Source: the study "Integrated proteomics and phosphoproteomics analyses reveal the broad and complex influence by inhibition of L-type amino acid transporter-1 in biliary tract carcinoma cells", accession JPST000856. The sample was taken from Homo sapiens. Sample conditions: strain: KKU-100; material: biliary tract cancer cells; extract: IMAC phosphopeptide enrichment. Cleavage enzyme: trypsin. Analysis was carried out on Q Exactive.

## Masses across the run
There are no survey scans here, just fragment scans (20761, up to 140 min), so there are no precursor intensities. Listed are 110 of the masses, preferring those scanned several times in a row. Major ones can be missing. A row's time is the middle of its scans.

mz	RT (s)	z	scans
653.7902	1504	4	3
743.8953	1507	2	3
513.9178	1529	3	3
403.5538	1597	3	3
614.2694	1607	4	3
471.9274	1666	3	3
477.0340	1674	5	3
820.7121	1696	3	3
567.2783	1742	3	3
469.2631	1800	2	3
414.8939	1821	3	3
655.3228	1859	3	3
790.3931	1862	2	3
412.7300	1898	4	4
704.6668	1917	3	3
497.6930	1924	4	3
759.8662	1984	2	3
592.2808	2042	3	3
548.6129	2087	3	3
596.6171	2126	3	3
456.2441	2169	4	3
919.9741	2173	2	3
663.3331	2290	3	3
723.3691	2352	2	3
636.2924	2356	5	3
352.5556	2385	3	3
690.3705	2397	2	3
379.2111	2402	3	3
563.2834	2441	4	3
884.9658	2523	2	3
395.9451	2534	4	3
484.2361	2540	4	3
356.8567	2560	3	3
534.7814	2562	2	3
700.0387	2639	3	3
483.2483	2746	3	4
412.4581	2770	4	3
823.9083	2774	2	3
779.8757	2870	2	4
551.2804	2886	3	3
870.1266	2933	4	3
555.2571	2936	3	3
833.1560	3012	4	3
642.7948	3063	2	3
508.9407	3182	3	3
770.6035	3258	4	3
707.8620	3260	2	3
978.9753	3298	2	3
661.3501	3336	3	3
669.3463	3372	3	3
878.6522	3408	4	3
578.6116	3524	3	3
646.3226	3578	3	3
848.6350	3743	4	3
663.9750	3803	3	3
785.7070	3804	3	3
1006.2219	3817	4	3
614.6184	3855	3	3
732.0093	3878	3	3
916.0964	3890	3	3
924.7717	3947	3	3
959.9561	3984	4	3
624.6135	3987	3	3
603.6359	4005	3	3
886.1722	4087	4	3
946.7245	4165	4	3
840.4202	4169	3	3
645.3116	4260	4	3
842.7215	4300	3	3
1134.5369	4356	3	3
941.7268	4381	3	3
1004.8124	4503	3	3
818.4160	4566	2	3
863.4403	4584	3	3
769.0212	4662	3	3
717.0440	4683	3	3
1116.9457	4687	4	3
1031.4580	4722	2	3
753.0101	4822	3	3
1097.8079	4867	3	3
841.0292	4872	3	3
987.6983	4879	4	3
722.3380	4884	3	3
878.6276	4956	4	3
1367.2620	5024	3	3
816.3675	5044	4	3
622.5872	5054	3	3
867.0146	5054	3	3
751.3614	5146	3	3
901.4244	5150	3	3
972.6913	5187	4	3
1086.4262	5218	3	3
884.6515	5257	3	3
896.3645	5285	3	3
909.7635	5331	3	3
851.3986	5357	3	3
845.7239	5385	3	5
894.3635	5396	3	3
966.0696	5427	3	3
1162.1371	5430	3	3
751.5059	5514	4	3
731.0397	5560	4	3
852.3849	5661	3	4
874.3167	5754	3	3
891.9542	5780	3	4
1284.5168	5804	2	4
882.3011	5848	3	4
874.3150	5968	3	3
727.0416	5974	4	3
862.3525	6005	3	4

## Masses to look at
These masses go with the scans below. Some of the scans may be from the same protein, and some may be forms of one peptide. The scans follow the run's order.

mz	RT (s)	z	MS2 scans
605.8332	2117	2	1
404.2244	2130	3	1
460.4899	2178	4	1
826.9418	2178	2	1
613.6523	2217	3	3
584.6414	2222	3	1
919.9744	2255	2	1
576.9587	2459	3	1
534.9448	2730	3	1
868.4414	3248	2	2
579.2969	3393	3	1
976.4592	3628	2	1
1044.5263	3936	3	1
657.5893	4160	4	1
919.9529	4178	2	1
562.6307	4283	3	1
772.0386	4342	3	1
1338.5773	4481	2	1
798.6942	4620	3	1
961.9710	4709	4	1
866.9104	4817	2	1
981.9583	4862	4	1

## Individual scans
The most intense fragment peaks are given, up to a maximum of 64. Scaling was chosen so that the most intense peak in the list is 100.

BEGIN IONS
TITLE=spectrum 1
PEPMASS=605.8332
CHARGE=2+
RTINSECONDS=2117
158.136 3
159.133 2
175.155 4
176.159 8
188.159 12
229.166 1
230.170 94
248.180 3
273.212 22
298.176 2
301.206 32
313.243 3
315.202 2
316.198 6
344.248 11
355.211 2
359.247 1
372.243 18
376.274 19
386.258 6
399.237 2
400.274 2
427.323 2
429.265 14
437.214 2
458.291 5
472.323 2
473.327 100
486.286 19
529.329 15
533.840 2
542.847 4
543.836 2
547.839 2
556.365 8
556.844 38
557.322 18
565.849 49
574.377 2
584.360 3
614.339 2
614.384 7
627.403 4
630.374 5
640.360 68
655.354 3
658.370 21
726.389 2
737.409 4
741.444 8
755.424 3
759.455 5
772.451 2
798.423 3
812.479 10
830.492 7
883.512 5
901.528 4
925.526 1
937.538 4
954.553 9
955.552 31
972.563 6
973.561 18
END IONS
Fragment annotation: 376.274: y1; 473.327: y2; 301.206: b1; 372.243: b2; 429.265: b3; 486.286: b4; 557.322: b5; 359.247: y1-17; 556.365: y3-98; 627.403: y4-98; 741.444: y6-98; 812.479: y7-98; 640.360: b6-98; 737.409: b7-98; 273.212: a1; 344.248: a2; 458.291: a4; 529.329: a5; 556.844: precursor-98^2; 230.170: intact tag
Assignment: (tmt)-AAGGAT(ph)PK(tmt)
Confidence in the match: secure, 99%
From: Histone H1.2 (H1-2, P16403)

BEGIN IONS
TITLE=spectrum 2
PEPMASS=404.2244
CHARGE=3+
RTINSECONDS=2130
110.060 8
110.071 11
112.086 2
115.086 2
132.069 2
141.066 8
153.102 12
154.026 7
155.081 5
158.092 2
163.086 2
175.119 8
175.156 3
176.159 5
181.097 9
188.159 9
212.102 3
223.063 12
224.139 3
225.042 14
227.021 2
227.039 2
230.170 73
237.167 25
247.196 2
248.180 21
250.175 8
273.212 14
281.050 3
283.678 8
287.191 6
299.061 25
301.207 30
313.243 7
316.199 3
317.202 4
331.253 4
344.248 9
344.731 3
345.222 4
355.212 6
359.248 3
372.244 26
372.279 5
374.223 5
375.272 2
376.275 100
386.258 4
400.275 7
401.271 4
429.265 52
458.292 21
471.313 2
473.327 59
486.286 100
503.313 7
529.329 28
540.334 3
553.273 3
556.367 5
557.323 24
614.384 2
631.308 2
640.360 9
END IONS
The same neutral mass as scan 1, at another charge and at about the same time. The peaks in common include that scan's b1, b2, b3, b4, b5, y1 and y2.
Fragment annotation: 376.275: y1; 473.327: y2; 237.167: y2^2; 301.207: b1; 372.244: b2; 429.265: b3; 486.286: b4; 557.323: b5; 359.248: y1-17; 556.367: y3-98; 640.360: b6-98; 273.212: a1; 344.248: a2; 401.271: a3; 458.292: a4; 529.329: a5; 230.170: intact tag
Assignment: (tmt)-AAGGAT(ph)PK(tmt)
Confidence in the match: secure, 99%
From: Histone H1.2 (H1-2, P16403)

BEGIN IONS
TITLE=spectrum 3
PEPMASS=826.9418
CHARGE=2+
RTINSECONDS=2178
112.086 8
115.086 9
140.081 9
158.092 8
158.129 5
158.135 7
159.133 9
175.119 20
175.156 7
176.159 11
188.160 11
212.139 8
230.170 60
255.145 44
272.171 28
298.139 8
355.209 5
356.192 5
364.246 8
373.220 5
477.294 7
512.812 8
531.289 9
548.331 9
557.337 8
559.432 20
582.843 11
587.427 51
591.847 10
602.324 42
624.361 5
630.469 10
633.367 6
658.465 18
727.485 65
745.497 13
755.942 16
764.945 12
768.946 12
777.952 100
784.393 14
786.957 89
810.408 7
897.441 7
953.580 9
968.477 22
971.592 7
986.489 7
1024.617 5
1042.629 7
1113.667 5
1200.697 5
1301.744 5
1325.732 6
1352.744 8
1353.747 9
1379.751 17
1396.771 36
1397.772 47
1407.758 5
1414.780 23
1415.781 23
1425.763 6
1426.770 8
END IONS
Fragment annotation: 175.119: y1; 272.171: y2; 373.220: y3; 531.289: y5; 602.324: y6; 587.427: b1; 658.465: b2; 158.092: y1-17; 255.145: y2-17; 355.209: y3-18; 356.192: y3-17; 810.408: y8-18; 897.441: y9-98; 968.477: y10-98; 727.485: b3-98; 953.580: b5-98; 477.294: b5-98^2; 1024.617: b6-98; 512.812: b6-98^2; 548.331: b7-98^2; 591.847: b8-98^2; 559.432: a1; 630.469: a2; 777.952: precursor-98^2; 298.139: int PEA; 112.086: imm. R-17; 230.170: intact tag
Assignment: (tmt)-K(tmt)AS(ph)PEAASTPR
Confidence in the match: probable, 85%
Alternatives: (tmt)-K(tmt)ASPEAAS(ph)TPR - outside chance, 10%
Same sequence; the site is what is uncertain.
From: Protein PML (PML, P29590)

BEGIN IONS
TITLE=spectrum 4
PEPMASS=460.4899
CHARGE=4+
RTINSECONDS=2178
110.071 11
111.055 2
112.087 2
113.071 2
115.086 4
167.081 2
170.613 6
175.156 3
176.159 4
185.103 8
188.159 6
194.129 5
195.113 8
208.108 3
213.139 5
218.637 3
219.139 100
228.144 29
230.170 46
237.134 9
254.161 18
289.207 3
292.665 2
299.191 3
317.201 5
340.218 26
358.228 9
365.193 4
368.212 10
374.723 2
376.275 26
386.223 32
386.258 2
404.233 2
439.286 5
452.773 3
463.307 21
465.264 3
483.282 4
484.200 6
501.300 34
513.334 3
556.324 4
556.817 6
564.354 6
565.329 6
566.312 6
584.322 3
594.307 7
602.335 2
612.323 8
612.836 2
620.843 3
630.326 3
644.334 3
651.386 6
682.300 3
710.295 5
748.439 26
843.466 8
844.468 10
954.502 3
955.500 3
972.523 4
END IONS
Fragment annotation: 376.275: y1; 463.307: y2; 564.354: y3; 651.386: y4; 748.439: y5; 374.723: y5^2; 452.773: y6^2; 501.300: y7^2; 565.329: y8^2; 317.201: b1; 484.200: b2; 710.295: b4; 556.324: y8-18^2; 556.817: y8-17^2; 620.843: y9-18^2; 386.223: b2-98; 612.323: b4-98; 289.207: a1; 682.300: a4; 112.087: imm. R-17; 230.170: intact tag
Assignment: (tmt)-SS(ph)PEQPRPSTSK(tmt)
Confidence in the match: secure, 98%
From: Protein PML (PML, P29590)

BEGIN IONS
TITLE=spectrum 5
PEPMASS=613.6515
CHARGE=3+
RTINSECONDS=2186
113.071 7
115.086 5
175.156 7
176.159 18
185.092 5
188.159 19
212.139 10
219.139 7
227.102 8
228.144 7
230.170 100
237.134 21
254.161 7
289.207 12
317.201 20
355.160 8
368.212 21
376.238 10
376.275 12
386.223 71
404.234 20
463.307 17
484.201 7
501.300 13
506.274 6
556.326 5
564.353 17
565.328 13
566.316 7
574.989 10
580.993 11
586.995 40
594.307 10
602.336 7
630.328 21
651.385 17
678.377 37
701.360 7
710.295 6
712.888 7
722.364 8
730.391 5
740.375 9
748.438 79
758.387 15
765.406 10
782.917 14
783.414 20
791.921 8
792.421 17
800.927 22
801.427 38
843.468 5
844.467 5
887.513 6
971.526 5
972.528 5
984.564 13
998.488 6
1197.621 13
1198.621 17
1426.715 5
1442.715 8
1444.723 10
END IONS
The same neutral mass as scan 4, in a different charge state and at about the same time. The peaks in common include that scan's b4, y1, y2, y3, y4, y5, y7^2 and y8^2.
Fragment annotation: 376.275: y1; 463.307: y2; 564.353: y3; 651.385: y4; 748.438: y5; 501.300: y7^2; 565.328: y8^2; 678.377: y10^2; 317.201: b1; 484.201: b2; 710.295: b4; 887.513: y6-17; 984.564: y7-17; 556.326: y8-18^2; 712.888: y11-98^2; 386.223: b2-98; 740.375: b5-98; 289.207: a1; 580.993: precursor-98^3; 355.160: int PEQ; 230.170: intact tag
Assignment: (tmt)-SS(ph)PEQPRPSTSK(tmt)
Confidence in the match: secure, 99%
From: Protein PML (PML, P29590)

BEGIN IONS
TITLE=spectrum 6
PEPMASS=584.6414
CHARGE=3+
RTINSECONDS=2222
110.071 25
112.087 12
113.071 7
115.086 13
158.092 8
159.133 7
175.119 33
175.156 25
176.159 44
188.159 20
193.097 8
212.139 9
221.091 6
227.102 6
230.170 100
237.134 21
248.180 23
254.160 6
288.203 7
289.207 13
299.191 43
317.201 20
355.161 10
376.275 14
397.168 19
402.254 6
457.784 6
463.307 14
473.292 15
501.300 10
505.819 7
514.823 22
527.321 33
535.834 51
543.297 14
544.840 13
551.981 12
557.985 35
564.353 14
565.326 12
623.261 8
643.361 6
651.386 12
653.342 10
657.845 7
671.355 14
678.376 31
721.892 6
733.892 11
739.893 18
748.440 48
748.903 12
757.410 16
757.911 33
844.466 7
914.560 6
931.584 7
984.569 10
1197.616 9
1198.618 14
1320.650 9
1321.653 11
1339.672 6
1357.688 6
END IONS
Against scan 4, this peptide measures about 87.03 Da lighter. Recurring here: that scan's y1, y2, y3, y4, y5, y7^2 and y8^2. Moved by the same mass: scan 4's b2 to 397.168 (b1 here), b4 to 623.261 (b3 here).
Fragment annotation: 376.275: y1; 463.307: y2; 564.353: y3; 651.386: y4; 748.440: y5; 501.300: y7^2; 565.326: y8^2; 678.376: y10^2; 397.168: b1; 623.261: b3; 984.569: y7-17; 653.342: b4-98; 551.981: precursor-98^3; 112.087: imm. R-17; 230.170: intact tag
Assignment: (tmt)-S(ph)PEQPRPSTSK(tmt)
Confidence in the match: secure, 99%
From: Protein PML (PML, P29590)

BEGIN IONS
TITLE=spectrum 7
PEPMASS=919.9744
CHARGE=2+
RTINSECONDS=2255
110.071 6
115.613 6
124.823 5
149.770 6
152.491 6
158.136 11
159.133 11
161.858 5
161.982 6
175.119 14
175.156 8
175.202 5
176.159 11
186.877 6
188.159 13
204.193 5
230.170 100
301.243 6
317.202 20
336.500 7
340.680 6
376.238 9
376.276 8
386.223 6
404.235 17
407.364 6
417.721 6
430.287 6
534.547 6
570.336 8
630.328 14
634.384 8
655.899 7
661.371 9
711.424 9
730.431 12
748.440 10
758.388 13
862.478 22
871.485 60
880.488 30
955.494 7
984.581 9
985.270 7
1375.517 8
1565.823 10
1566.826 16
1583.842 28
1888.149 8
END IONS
Fragment annotation: 376.276: y1; 317.202: b1; 404.235: b2; 630.328: b4; 758.388: b5; 730.431: y5-98; 386.223: b2-18; 376.238: a2; 230.170: intact tag
Assignment: (tmt)-SSPEQPRPS(ph)TSK(tmt)
Confidence in the match: outside chance, 35%
Alternatives: (tmt)-SSPEQPRPSTS(ph)K(tmt) - outside chance, 35%; (tmt)-SSPEQPRPST(ph)SK(tmt) - outside chance, 25%
Same sequence; the site is what is uncertain.
From: Protein PML (PML, P29590)

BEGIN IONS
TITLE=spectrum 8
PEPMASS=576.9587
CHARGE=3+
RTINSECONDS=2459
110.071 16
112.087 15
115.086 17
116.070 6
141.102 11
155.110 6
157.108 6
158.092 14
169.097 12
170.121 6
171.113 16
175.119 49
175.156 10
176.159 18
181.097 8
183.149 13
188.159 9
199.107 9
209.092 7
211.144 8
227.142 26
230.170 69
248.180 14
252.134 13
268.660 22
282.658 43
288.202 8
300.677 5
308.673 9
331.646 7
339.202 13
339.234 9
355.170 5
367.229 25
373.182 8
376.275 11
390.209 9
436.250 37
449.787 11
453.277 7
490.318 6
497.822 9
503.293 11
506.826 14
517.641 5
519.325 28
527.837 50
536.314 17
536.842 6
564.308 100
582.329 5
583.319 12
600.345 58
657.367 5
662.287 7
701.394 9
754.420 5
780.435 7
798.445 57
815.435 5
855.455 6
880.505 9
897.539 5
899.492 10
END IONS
Fragment annotation: 175.119: y1; 390.209: y3; 503.293: y4; 600.345: y5; 300.677: y5^2; 701.394: y6; 798.445: y7; 899.492: y8; 367.229: b1; 662.287: b3; 331.646: b3^2; 157.108: y1-18; 158.092: y1-17; 373.182: y3-17; 582.329: y5-18; 583.319: y5-17; 780.435: y7-18; 436.250: b2-98; 564.308: b3-98; 282.658: b3-98^2; 339.234: a1; 141.102: int PA-28; 169.097: int PA; 171.113: int TP-28; 181.097: int TP-18; 183.149: int PL-28; 199.107: int TP; 211.144: int PL; 339.202: int PLQ; 110.071: imm. H; 112.087: imm. R-17; 230.170: intact tag
Assignment: (tmt)-HS(ph)QPATPTPLQSR
Confidence in the match: secure, 99%
From: PDZ and LIM domain protein 7 (PDLIM7, Q9NR12)

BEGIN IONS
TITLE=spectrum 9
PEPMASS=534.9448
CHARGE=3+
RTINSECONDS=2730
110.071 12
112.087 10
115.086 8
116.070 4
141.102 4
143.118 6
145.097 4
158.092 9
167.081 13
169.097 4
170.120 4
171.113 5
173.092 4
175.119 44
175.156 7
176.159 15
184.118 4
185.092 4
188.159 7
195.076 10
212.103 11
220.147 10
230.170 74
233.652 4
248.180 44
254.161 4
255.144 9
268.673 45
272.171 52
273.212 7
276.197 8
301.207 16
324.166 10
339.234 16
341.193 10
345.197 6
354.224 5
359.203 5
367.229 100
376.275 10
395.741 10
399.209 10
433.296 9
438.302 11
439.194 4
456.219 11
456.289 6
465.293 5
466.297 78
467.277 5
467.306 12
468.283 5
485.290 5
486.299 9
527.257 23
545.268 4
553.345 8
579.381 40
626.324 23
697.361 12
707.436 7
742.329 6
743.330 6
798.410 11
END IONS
Fragment annotation: 175.119: y1; 272.171: y2; 367.229: b1; 184.118: b1^2; 466.297: b2; 233.652: b2^2; 579.381: b3; 707.436: b4; 354.224: b4^2; 158.092: y1-17; 254.161: y2-18; 255.144: y2-17; 341.193: y3-98; 456.219: y4-98; 527.257: y5-98; 626.324: y6-98; 697.361: y7-98; 798.410: y8-98; 395.741: b5-18^2; 339.234: a1; 438.302: a2; 143.118: int AV-28; 145.097: int TA-28; 171.113: int AV; 173.092: int TA; 110.071: imm. H; 112.087: imm. R-17; 230.170: intact tag
Assignment: (tmt)-HVLQTAVADS(ph)PR
Confidence in the match: secure, 99%
From: Treslin (TICRR, Q7Z2Z1)

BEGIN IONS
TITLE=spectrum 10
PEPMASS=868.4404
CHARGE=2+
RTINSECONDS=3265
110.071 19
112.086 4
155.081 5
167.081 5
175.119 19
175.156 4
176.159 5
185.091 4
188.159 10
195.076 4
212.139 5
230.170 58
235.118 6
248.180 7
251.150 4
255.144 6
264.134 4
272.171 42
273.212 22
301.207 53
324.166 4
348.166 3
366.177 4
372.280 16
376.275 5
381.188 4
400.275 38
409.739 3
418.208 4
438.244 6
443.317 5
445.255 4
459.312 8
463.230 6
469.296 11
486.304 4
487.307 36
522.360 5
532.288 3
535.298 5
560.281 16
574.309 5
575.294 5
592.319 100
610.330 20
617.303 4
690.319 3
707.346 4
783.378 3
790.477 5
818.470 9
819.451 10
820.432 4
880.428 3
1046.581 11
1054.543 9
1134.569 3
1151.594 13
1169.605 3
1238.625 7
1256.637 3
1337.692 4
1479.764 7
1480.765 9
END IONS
Fragment annotation: 175.119: y1; 272.171: y2; 301.207: b1; 400.275: b2; 487.307: b3; 818.470: b6; 1046.581: b8; 255.144: y2-17; 438.244: y4-98; 535.298: y5-98; 592.319: y6-98; 707.346: y7-98; 820.432: y8-98; 1054.543: y10-98; 1151.594: y11-98; 1238.625: y12-98; 1337.692: y13-98; 469.296: b3-18; 273.212: a1; 372.280: a2; 459.312: a3; 790.477: a6; 819.451: precursor-98^2; 155.081: int GP; 167.081: int SP-18; 185.091: int SP; 235.118: int PH; 251.150: int HL; 366.177: int HLD; 445.255: int PPHL; 463.230: int PHLD; 560.281: int PPHLD; 617.303: int PPHLDG; 110.071: imm. H; 112.086: imm. R-17; 230.170: intact tag
Assignment: (tmt)-AVSPPHLDGPPS(ph)PR
Confidence in the match: secure, 99%
From: Protein PML (PML, P29590)

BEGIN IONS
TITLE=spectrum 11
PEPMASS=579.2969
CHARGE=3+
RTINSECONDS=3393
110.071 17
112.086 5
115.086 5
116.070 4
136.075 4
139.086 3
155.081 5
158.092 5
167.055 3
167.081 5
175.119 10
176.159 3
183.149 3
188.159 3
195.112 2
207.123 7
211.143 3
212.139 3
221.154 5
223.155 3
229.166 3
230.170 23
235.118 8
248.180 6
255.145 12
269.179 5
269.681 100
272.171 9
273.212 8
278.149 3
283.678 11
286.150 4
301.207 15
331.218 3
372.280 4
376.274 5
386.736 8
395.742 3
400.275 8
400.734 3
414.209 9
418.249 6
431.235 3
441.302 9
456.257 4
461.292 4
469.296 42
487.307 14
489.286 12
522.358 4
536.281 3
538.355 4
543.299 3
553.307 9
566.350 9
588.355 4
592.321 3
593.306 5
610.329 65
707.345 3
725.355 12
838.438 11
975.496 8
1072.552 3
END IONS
Same neutral mass as scan 10, in a different charge state, but 2 min later. A modification may sit on another residue here, which would move the fragments between the two sites. The peaks in common include scan 10's b1, b2, y1 and y2.
Fragment annotation: 175.119: y1; 272.171: y2; 456.257: y4; 553.307: y5; 610.329: y6; 725.355: y7; 838.438: y8; 975.496: y9; 1072.552: y10; 301.207: b1; 400.275: b2; 158.092: y1-17; 255.145: y2-17; 536.281: y5-17; 592.321: y6-18; 593.306: y6-17; 707.345: y7-18; 469.296: b3-98; 566.350: b4-98; 400.734: b6-98^2; 543.299: b9-98^2; 273.212: a1; 372.280: a2; 155.081: int GP; 195.112: int PP; 207.123: int PH-28; 235.118: int PH; 110.071: imm. H; 112.086: imm. R-17; 230.170: intact tag
Assignment: (tmt)-AVS(ph)PPHLDGPPSPR
Confidence in the match: secure, 99%
From: Protein PML (PML, P29590)

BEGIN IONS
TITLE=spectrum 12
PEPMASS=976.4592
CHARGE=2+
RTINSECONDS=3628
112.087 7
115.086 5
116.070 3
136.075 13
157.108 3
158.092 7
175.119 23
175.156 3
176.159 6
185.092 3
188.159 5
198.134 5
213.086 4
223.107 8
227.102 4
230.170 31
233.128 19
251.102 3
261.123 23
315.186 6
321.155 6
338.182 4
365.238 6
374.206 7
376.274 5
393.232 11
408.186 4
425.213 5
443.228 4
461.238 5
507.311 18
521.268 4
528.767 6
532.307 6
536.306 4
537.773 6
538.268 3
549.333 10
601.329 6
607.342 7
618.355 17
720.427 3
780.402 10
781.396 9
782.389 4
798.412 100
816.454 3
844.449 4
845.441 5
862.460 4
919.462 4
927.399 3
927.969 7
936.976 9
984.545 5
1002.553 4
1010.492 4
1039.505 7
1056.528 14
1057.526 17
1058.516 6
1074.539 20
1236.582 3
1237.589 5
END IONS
Fragment annotation: 175.119: y1; 338.182: y2; 425.213: y3; 798.412: y6; 1010.492: y8; 1236.582: y10; 393.232: b1; 549.333: b2; 157.108: y1-18; 158.092: y1-17; 321.155: y2-17; 408.186: y3-17; 521.268: y4-17; 780.402: y6-18; 532.307: b2-17; 618.355: b3-98; 844.449: b5-98; 1056.528: b7-98; 528.767: b7-98^2; 365.238: a1; 185.092: int PD-28; 213.086: int PD; 223.107: int SY-28; 227.102: int PE; 233.128: int PY-28; 251.102: int SY; 261.123: int PY; 374.206: int PYL; 461.238: int PYLS; 112.087: imm. R-17; 136.075: imm. Y; 230.170: intact tag; 1057.526: b7-98 M+1; 1237.589: y10 M+1
Assignment: (tmt)-YRS(ph)PEPDPYLSYR
Confidence in the match: secure, 99%
From: Dual specificity protein kinase CLK3 (CLK3, P49761)

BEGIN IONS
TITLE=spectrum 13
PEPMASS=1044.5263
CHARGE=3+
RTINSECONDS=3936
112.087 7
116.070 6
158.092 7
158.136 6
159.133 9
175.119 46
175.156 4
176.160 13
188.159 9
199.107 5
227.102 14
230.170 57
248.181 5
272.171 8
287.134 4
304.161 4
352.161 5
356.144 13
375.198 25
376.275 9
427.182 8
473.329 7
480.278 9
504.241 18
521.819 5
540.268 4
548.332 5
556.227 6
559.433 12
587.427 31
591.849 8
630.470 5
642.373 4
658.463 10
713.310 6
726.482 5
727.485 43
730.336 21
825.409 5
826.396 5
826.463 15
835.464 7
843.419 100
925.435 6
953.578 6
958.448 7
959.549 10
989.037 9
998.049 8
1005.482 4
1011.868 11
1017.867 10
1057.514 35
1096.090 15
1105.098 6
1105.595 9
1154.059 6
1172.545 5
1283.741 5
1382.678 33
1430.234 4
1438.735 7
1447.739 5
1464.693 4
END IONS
Compared with scan 3, this peptide measures about 1478.69 Da heavier. The peaks in common include scan 3's b1, b2 and y1.
Fragment annotation: 175.119: y1; 304.161: y2; 375.198: y3; 504.241: y4; 730.336: y6; 843.419: y7; 958.448: y8; 1057.514: y9; 1172.545: y10; 1382.678: y12; 1005.482: y18^2; 1154.059: y21^2; 587.427: b1; 658.463: b2; 158.092: y1-17; 287.134: y2-17; 713.310: y6-17; 825.409: y7-18; 826.396: y7-17; 727.485: b3-98; 953.578: b5-98; 548.332: b7-98^2; 591.849: b8-98^2; 1283.741: b9-98; 642.373: b9-98^2; 826.463: b12-98^2; 989.037: b15-98^2; 1096.090: b17-98^2; 1430.234: b23-98^2; 559.433: a1; 630.470: a2; 1011.868: precursor-98^3; 199.107: int TP; 227.102: int PE; 356.144: int PEE; 427.182: int PEEA; 540.268: int PIDVD; 556.227: int PEEAE; 112.087: imm. R-17; 230.170: intact tag
Assignment: (tmt)-K(tmt)AS(ph)PEAASTPRDPIDVDLPEEAER
Confidence in the match: secure, 99%
From: Protein PML (PML, P29590)

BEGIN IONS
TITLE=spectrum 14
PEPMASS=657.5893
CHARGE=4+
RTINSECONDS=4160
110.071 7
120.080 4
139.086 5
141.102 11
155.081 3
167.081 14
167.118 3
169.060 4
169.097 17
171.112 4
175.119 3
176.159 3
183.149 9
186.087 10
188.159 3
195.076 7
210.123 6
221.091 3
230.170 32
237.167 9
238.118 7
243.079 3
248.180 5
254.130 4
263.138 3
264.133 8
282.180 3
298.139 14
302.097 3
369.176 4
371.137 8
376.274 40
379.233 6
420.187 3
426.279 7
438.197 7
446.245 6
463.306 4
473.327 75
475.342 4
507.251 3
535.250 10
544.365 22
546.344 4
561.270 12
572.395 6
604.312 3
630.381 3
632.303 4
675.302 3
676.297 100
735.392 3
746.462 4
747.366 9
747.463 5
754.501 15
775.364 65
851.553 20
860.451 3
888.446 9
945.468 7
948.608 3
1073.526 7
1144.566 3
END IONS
Fragment annotation: 376.274: y1; 473.327: y2; 237.167: y2^2; 544.365: y3; 754.501: y5; 851.553: y6; 426.279: y6^2; 948.608: y7; 446.245: b2; 561.270: b3; 676.297: b4; 775.364: b5; 888.446: b6; 945.468: b7; 1073.526: b8; 1144.566: b9; 747.366: a5; 860.451: a6; 141.102: int AP-28; 169.097: int AP; 171.112: int IG; 186.087: int GQ; 282.180: int PIA; 298.139: int PAE; 369.176: int APAE; 379.233: int PPIA; 230.170: intact tag
Assignment: (tmt)-TDDDVIGQAPAEAS(ph)PPPIAPK(tmt)
Confidence in the match: secure, 99%
From: Cordon-bleu protein-like 1 (COBLL1, Q53SF7)

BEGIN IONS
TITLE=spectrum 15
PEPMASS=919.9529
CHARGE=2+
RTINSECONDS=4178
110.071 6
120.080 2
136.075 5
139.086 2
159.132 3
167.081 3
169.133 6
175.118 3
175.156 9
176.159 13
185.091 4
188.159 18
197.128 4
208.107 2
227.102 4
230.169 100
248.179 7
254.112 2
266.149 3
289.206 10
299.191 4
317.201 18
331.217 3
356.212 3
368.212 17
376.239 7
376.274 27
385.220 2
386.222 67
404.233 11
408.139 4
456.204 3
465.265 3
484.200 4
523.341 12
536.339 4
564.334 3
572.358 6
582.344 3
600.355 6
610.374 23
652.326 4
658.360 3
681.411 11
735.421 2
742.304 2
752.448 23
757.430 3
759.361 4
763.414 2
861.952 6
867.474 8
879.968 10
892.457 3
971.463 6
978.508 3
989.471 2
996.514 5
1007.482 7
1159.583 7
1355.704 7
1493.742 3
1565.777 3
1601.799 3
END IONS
Fragment annotation: 376.274: y1; 523.341: y2; 610.374: y3; 681.411: y4; 752.448: y5; 867.474: y6; 996.514: y7; 1159.583: y8; 1355.704: y10; 317.201: b1; 484.200: b2; 735.421: y5-17; 978.508: y7-18; 386.222: b2-98; 582.344: b4-98; 989.471: b7-98; 289.206: a1; 456.204: a2; 169.133: int PV-28; 197.128: int PV; 408.139: int YED; 120.080: imm. F; 136.075: imm. Y; 230.169: intact tag
Assignment: (tmt)-SS(ph)PVYEDAASFK(tmt)
Confidence in the match: secure, 98%
From: Src substrate cortactin (CTTN, Q14247)

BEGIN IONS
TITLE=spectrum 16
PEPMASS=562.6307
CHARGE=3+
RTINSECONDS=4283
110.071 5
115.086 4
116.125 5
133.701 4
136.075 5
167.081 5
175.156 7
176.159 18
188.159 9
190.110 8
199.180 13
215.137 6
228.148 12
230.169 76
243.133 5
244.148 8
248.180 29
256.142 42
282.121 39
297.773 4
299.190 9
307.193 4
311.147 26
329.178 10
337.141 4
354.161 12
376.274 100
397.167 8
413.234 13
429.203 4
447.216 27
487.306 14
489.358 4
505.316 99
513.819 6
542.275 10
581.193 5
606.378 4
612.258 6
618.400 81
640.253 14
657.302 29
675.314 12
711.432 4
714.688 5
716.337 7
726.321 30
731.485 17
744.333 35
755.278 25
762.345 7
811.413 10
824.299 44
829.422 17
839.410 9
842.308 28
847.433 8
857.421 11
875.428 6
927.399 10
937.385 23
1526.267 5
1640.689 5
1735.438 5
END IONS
Fragment annotation: 376.274: y1; 505.316: y2; 618.400: y3; 731.485: y4; 397.167: b1; 640.253: b3; 755.278: b4; 842.308: b5; 487.306: y2-18; 413.234: b2-98; 542.275: b3-98; 657.302: b4-98; 744.333: b5-98; 824.299: b5-18; 857.421: b6-98; 937.385: b6-18; 612.258: a3; 215.137: int LE-28; 243.133: int LE; 230.169: intact tag
Assignment: (tmt)-S(ph)NEDSLILEK(tmt)
Confidence in the match: secure, 99%
From: PHD finger protein 14 (PHF14, O94880)

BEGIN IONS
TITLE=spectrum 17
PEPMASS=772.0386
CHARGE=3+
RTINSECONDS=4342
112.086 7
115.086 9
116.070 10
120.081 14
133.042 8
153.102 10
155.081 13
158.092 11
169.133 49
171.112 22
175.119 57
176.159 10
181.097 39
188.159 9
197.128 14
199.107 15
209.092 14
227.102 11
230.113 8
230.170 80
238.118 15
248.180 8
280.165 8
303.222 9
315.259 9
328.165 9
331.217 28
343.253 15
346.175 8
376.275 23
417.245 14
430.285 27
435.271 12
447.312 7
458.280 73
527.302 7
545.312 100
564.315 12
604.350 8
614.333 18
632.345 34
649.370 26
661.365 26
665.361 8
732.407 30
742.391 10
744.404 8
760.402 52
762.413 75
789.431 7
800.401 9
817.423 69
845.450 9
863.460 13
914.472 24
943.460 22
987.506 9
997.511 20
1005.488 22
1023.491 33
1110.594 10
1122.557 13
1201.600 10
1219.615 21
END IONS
Fragment annotation: 175.119: y1; 417.245: y3; 564.315: y4; 665.361: y5; 762.413: y6; 863.460: y7; 1023.491: y8; 1122.557: y9; 1219.615: y10; 331.217: b1; 430.285: b2; 545.312: b3; 632.345: b4; 760.402: b5; 817.423: b6; 914.472: b7; 158.092: y1-17; 744.404: y6-18; 845.450: y7-18; 1005.488: y8-18; 1201.600: y10-18; 943.460: y17-98^2; 527.302: b3-18; 614.333: b4-18; 742.391: b5-18; 800.401: b6-17; 997.511: b8-98; 303.222: a1; 604.350: a4; 732.407: a5; 789.431: a6; 155.081: int GP; 169.133: int PV-28; 171.112: int TP-28; 181.097: int TP-18; 197.128: int PV; 199.107: int TP; 328.165: int PTF-18; 346.175: int PTF; 112.086: imm. R-17; 120.081: imm. F; 133.042: imm. C(cam); 230.170: intact tag
Assignment: (tmt)-TVDSQGPT(ph)PVC(cam)TPTFLER
Confidence in the match: secure, 99%
From: MKI67 FHA domain-interacting nucleolar phosphoprotein (NIFK, Q9BYG3)

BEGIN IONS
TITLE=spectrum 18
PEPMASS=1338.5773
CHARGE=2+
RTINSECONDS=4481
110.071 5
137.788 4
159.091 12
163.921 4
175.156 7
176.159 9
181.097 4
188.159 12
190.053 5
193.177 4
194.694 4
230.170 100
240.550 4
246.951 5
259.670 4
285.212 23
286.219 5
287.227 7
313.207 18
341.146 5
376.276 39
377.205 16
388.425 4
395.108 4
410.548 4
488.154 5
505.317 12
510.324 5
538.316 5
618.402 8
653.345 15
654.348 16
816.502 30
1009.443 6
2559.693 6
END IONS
Fragment annotation: -
Assignment: no confident match

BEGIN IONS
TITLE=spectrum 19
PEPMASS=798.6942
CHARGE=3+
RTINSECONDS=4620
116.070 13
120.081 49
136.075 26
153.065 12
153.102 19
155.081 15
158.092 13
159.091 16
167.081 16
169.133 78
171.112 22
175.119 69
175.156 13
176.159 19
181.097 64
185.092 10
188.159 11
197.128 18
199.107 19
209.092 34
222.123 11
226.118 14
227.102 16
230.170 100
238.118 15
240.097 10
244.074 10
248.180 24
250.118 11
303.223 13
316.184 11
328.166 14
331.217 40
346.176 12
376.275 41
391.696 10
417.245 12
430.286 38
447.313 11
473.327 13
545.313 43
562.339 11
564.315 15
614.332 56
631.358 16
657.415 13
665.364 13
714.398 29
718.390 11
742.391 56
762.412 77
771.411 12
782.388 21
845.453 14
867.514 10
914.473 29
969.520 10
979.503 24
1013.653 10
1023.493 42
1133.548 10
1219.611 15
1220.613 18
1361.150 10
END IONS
Against scan 17, this peptide measures about 79.97 Da heavier. The peaks in common include scan 17's b3, y1, y3, y4, y5, y6, y8 and y10.
Fragment annotation: 175.119: y1; 417.245: y3; 564.315: y4; 665.364: y5; 762.412: y6; 1023.493: y8; 1219.611: y10; 331.217: b1; 430.286: b2; 545.313: b3; 158.092: y1-17; 845.453: y7-18; 614.332: b4-98; 742.391: b5-98; 303.223: a1; 328.166: int PTF-18; 346.176: int PTF; 120.081: imm. F; 230.170: intact tag; 1220.613: y10 M+1
Assignment: (tmt)-TVDS(ph)QGPT(ph)PVC(cam)TPTFLER
Confidence in the match: probable, 95%
From: MKI67 FHA domain-interacting nucleolar phosphoprotein (NIFK, Q9BYG3)

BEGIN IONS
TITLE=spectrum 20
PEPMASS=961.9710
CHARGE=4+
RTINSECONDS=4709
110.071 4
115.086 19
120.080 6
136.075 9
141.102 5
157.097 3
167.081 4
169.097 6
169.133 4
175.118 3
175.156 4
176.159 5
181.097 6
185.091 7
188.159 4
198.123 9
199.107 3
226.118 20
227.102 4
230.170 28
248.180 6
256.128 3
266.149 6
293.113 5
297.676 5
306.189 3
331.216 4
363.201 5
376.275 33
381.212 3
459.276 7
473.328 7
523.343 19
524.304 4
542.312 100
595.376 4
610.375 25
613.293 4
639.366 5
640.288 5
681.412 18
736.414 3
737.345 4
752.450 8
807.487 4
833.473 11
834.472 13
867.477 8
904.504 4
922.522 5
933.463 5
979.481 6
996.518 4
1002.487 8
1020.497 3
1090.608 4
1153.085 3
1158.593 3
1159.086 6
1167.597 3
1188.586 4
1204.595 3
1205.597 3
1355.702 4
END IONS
Against scan 15, this peptide measures about 2005.96 Da heavier. Shared peaks include scan 15's y1, y2, y3, y4, y5, y6, y7 and y10.
Fragment annotation: 376.275: y1; 523.343: y2; 610.375: y3; 681.412: y4; 752.450: y5; 867.477: y6; 996.518: y7; 1355.702: y10; 331.216: b1; 459.276: b2; 640.288: b3; 737.345: b4; 933.463: b6; 1020.497: b7; 1188.586: b9; 1167.597: y19-98^2; 542.312: b3-98; 639.366: b4-98; 736.414: b5-98; 922.522: b7-98; 1002.487: b7-18; 1090.608: b9-98; 141.102: int PA-28; 157.097: int SP-28; 167.081: int SP-18; 169.097: int PA; 181.097: int PT-18; 185.091: int SP; 198.123: int PQ-28; 199.107: int PT; 226.118: int PQ; 256.128: int SPA; 266.149: int PAP; 293.113: int YE; 381.212: int PPVS; 613.293: int PTEER; 120.080: imm. F; 136.075: imm. Y; 230.170: intact tag
Assignment: (tmt)-TQT(ph)PPVSPAPQPTEERLPSS(ph)PVYEDAASFK(tmt)
Confidence in the match: favoured, 65%
Alternatives: (tmt)-TQT(ph)PPVSPAPQPTEERLPS(ph)SPVYEDAASFK(tmt) - outside chance, 20%; (tmt)-TQT(ph)PPVSPAPQPT(ph)EERLPSSPVYEDAASFK(tmt) - outside chance, 15%
Same sequence; the site is what is uncertain.
From: Src substrate cortactin (CTTN, Q14247)

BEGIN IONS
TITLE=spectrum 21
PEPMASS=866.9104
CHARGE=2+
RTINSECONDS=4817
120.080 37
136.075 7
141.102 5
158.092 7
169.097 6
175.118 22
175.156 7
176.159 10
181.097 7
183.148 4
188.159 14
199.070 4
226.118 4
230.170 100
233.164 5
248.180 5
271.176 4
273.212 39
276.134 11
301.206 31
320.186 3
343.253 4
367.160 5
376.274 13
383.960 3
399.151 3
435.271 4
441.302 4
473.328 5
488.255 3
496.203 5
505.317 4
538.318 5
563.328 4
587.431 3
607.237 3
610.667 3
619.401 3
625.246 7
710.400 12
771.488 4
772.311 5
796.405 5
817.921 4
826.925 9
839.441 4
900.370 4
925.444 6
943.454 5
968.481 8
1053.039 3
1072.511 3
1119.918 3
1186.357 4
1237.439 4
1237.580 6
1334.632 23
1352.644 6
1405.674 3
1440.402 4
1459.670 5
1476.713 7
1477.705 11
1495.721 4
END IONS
Fragment annotation: 175.118: y1; 435.271: y3; 563.328: y4; 710.400: y5; 839.441: y6; 968.481: y7; 301.206: b1; 158.092: y1-17; 271.176: y2-17; 1237.580: y10-98; 1334.632: y11-98; 538.318: b4-98; 796.405: b6-98; 925.444: b7-98; 1072.511: b8-98; 273.212: a1; 441.302: a3; 817.921: precursor-98^2; 141.102: int PA-28; 169.097: int PA; 276.134: int FQ; 120.080: imm. F; 230.170: intact tag
Assignment: (tmt)-APAS(ph)EEEFQFLR
Confidence in the match: secure, 99%
From: Protein PML (PML, P29590)

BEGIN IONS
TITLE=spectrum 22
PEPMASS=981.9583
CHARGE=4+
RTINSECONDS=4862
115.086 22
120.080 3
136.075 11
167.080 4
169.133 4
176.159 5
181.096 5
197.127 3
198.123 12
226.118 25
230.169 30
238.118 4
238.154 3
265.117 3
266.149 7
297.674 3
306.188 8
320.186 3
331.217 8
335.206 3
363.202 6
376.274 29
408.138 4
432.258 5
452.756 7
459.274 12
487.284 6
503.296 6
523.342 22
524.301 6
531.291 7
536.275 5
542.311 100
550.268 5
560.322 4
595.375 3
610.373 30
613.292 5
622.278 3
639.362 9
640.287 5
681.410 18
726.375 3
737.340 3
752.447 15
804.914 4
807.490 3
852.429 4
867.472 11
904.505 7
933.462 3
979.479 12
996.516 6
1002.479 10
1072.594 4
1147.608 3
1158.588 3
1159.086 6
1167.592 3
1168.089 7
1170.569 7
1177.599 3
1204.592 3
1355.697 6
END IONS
Compared with scan 15, the neutral mass is about 2085.91 Da heavier. Shared peaks include that scan's y1, y2, y3, y4, y5, y6, y7 and y10.
Fragment annotation: 376.274: y1; 523.342: y2; 610.373: y3; 681.410: y4; 752.447: y5; 867.472: y6; 996.516: y7; 1355.697: y10; 331.217: b1; 459.274: b2; 640.287: b3; 737.340: b4; 933.462: b6; 1167.592: y19-98^2; 542.311: b3-98; 622.278: b3-18; 639.362: b4-98; 1002.479: b7-98; 1170.569: b9-98; 169.133: int PV-28; 197.127: int PV; 198.123: int PQ-28; 226.118: int PQ; 266.149: int PAP; 408.138: int YED; 613.292: int PTEER; 726.375: int PTEERL; 120.080: imm. F; 136.075: imm. Y; 230.169: intact tag; 1168.089: y19-98^2 M+1
Assignment: (tmt)-TQT(ph)PPVS(ph)PAPQPTEERLPSS(ph)PVYEDAASFK(tmt)
Confidence in the match: favoured, 75%
Alternatives: (tmt)-TQT(ph)PPVS(ph)PAPQPTEERLPS(ph)SPVYEDAASFK(tmt) - outside chance, 15%; (tmt)-TQT(ph)PPVS(ph)PAPQPT(ph)EERLPSSPVYEDAASFK(tmt) - outside chance, 10%
Same sequence; the site is what is uncertain.
From: Src substrate cortactin (CTTN, Q14247)

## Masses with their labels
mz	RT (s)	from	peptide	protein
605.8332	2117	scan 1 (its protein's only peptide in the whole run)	(tmt)-AAGGAT(ph)PK(tmt)	H1-2 (rests on one peptide)
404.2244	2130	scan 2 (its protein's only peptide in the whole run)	(tmt)-AAGGAT(ph)PK(tmt)	H1-2 (rests on one peptide)
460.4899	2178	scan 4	(tmt)-SS(ph)PEQPRPSTSK(tmt)	PML
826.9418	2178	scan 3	(tmt)-K(tmt)AS(ph)PEAASTPR (site uncertain)	PML
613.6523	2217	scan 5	(tmt)-SS(ph)PEQPRPSTSK(tmt)	PML
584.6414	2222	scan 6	(tmt)-S(ph)PEQPRPSTSK(tmt)	PML
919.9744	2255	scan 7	(tmt)-SSPEQPRPS(ph)TSK(tmt) (site uncertain)	PML
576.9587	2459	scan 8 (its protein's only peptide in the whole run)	(tmt)-HS(ph)QPATPTPLQSR	PDLIM7 (rests on one peptide)
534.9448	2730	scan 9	(tmt)-HVLQTAVADS(ph)PR	TICRR
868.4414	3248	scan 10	(tmt)-AVSPPHLDGPPS(ph)PR	PML
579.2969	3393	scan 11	(tmt)-AVS(ph)PPHLDGPPSPR	PML
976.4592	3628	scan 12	(tmt)-YRS(ph)PEPDPYLSYR	CLK3
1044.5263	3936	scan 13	(tmt)-K(tmt)AS(ph)PEAASTPRDPIDVDLPEEAER	PML
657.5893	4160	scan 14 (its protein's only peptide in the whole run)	(tmt)-TDDDVIGQAPAEAS(ph)PPPIAPK(tmt)	COBLL1 (rests on one peptide)
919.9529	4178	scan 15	(tmt)-SS(ph)PVYEDAASFK(tmt)	CTTN
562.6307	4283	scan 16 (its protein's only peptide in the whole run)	(tmt)-S(ph)NEDSLILEK(tmt)	PHF14 (rests on one peptide)
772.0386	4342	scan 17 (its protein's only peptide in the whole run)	(tmt)-TVDSQGPT(ph)PVC(cam)TPTFLER	NIFK (rests on one peptide)
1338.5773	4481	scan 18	unknown	-
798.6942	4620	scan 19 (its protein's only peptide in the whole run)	(tmt)-TVDS(ph)QGPT(ph)PVC(cam)TPTFLER	NIFK (rests on one peptide)
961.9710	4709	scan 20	(tmt)-TQT(ph)PPVSPAPQPTEERLPSS(ph)PVYEDAASFK(tmt) (site uncertain)	CTTN
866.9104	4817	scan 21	(tmt)-APAS(ph)EEEFQFLR	PML
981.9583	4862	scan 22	(tmt)-TQT(ph)PPVS(ph)PAPQPTEERLPSS(ph)PVYEDAASFK(tmt) (site uncertain)	CTTN

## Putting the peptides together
- Scans 3, 4, 5, 6, 7, 10, 11, 13 and 21: 6 peptides of Protein PML (PML, P29590). These scans cover residues 45-56, 401-424 and 504-529 of its 882 residues.
- Scans 15, 20 and 22: 2 peptides of Src substrate cortactin (CTTN, Q14247). These scans cover residues 399-428 of its 550 residues.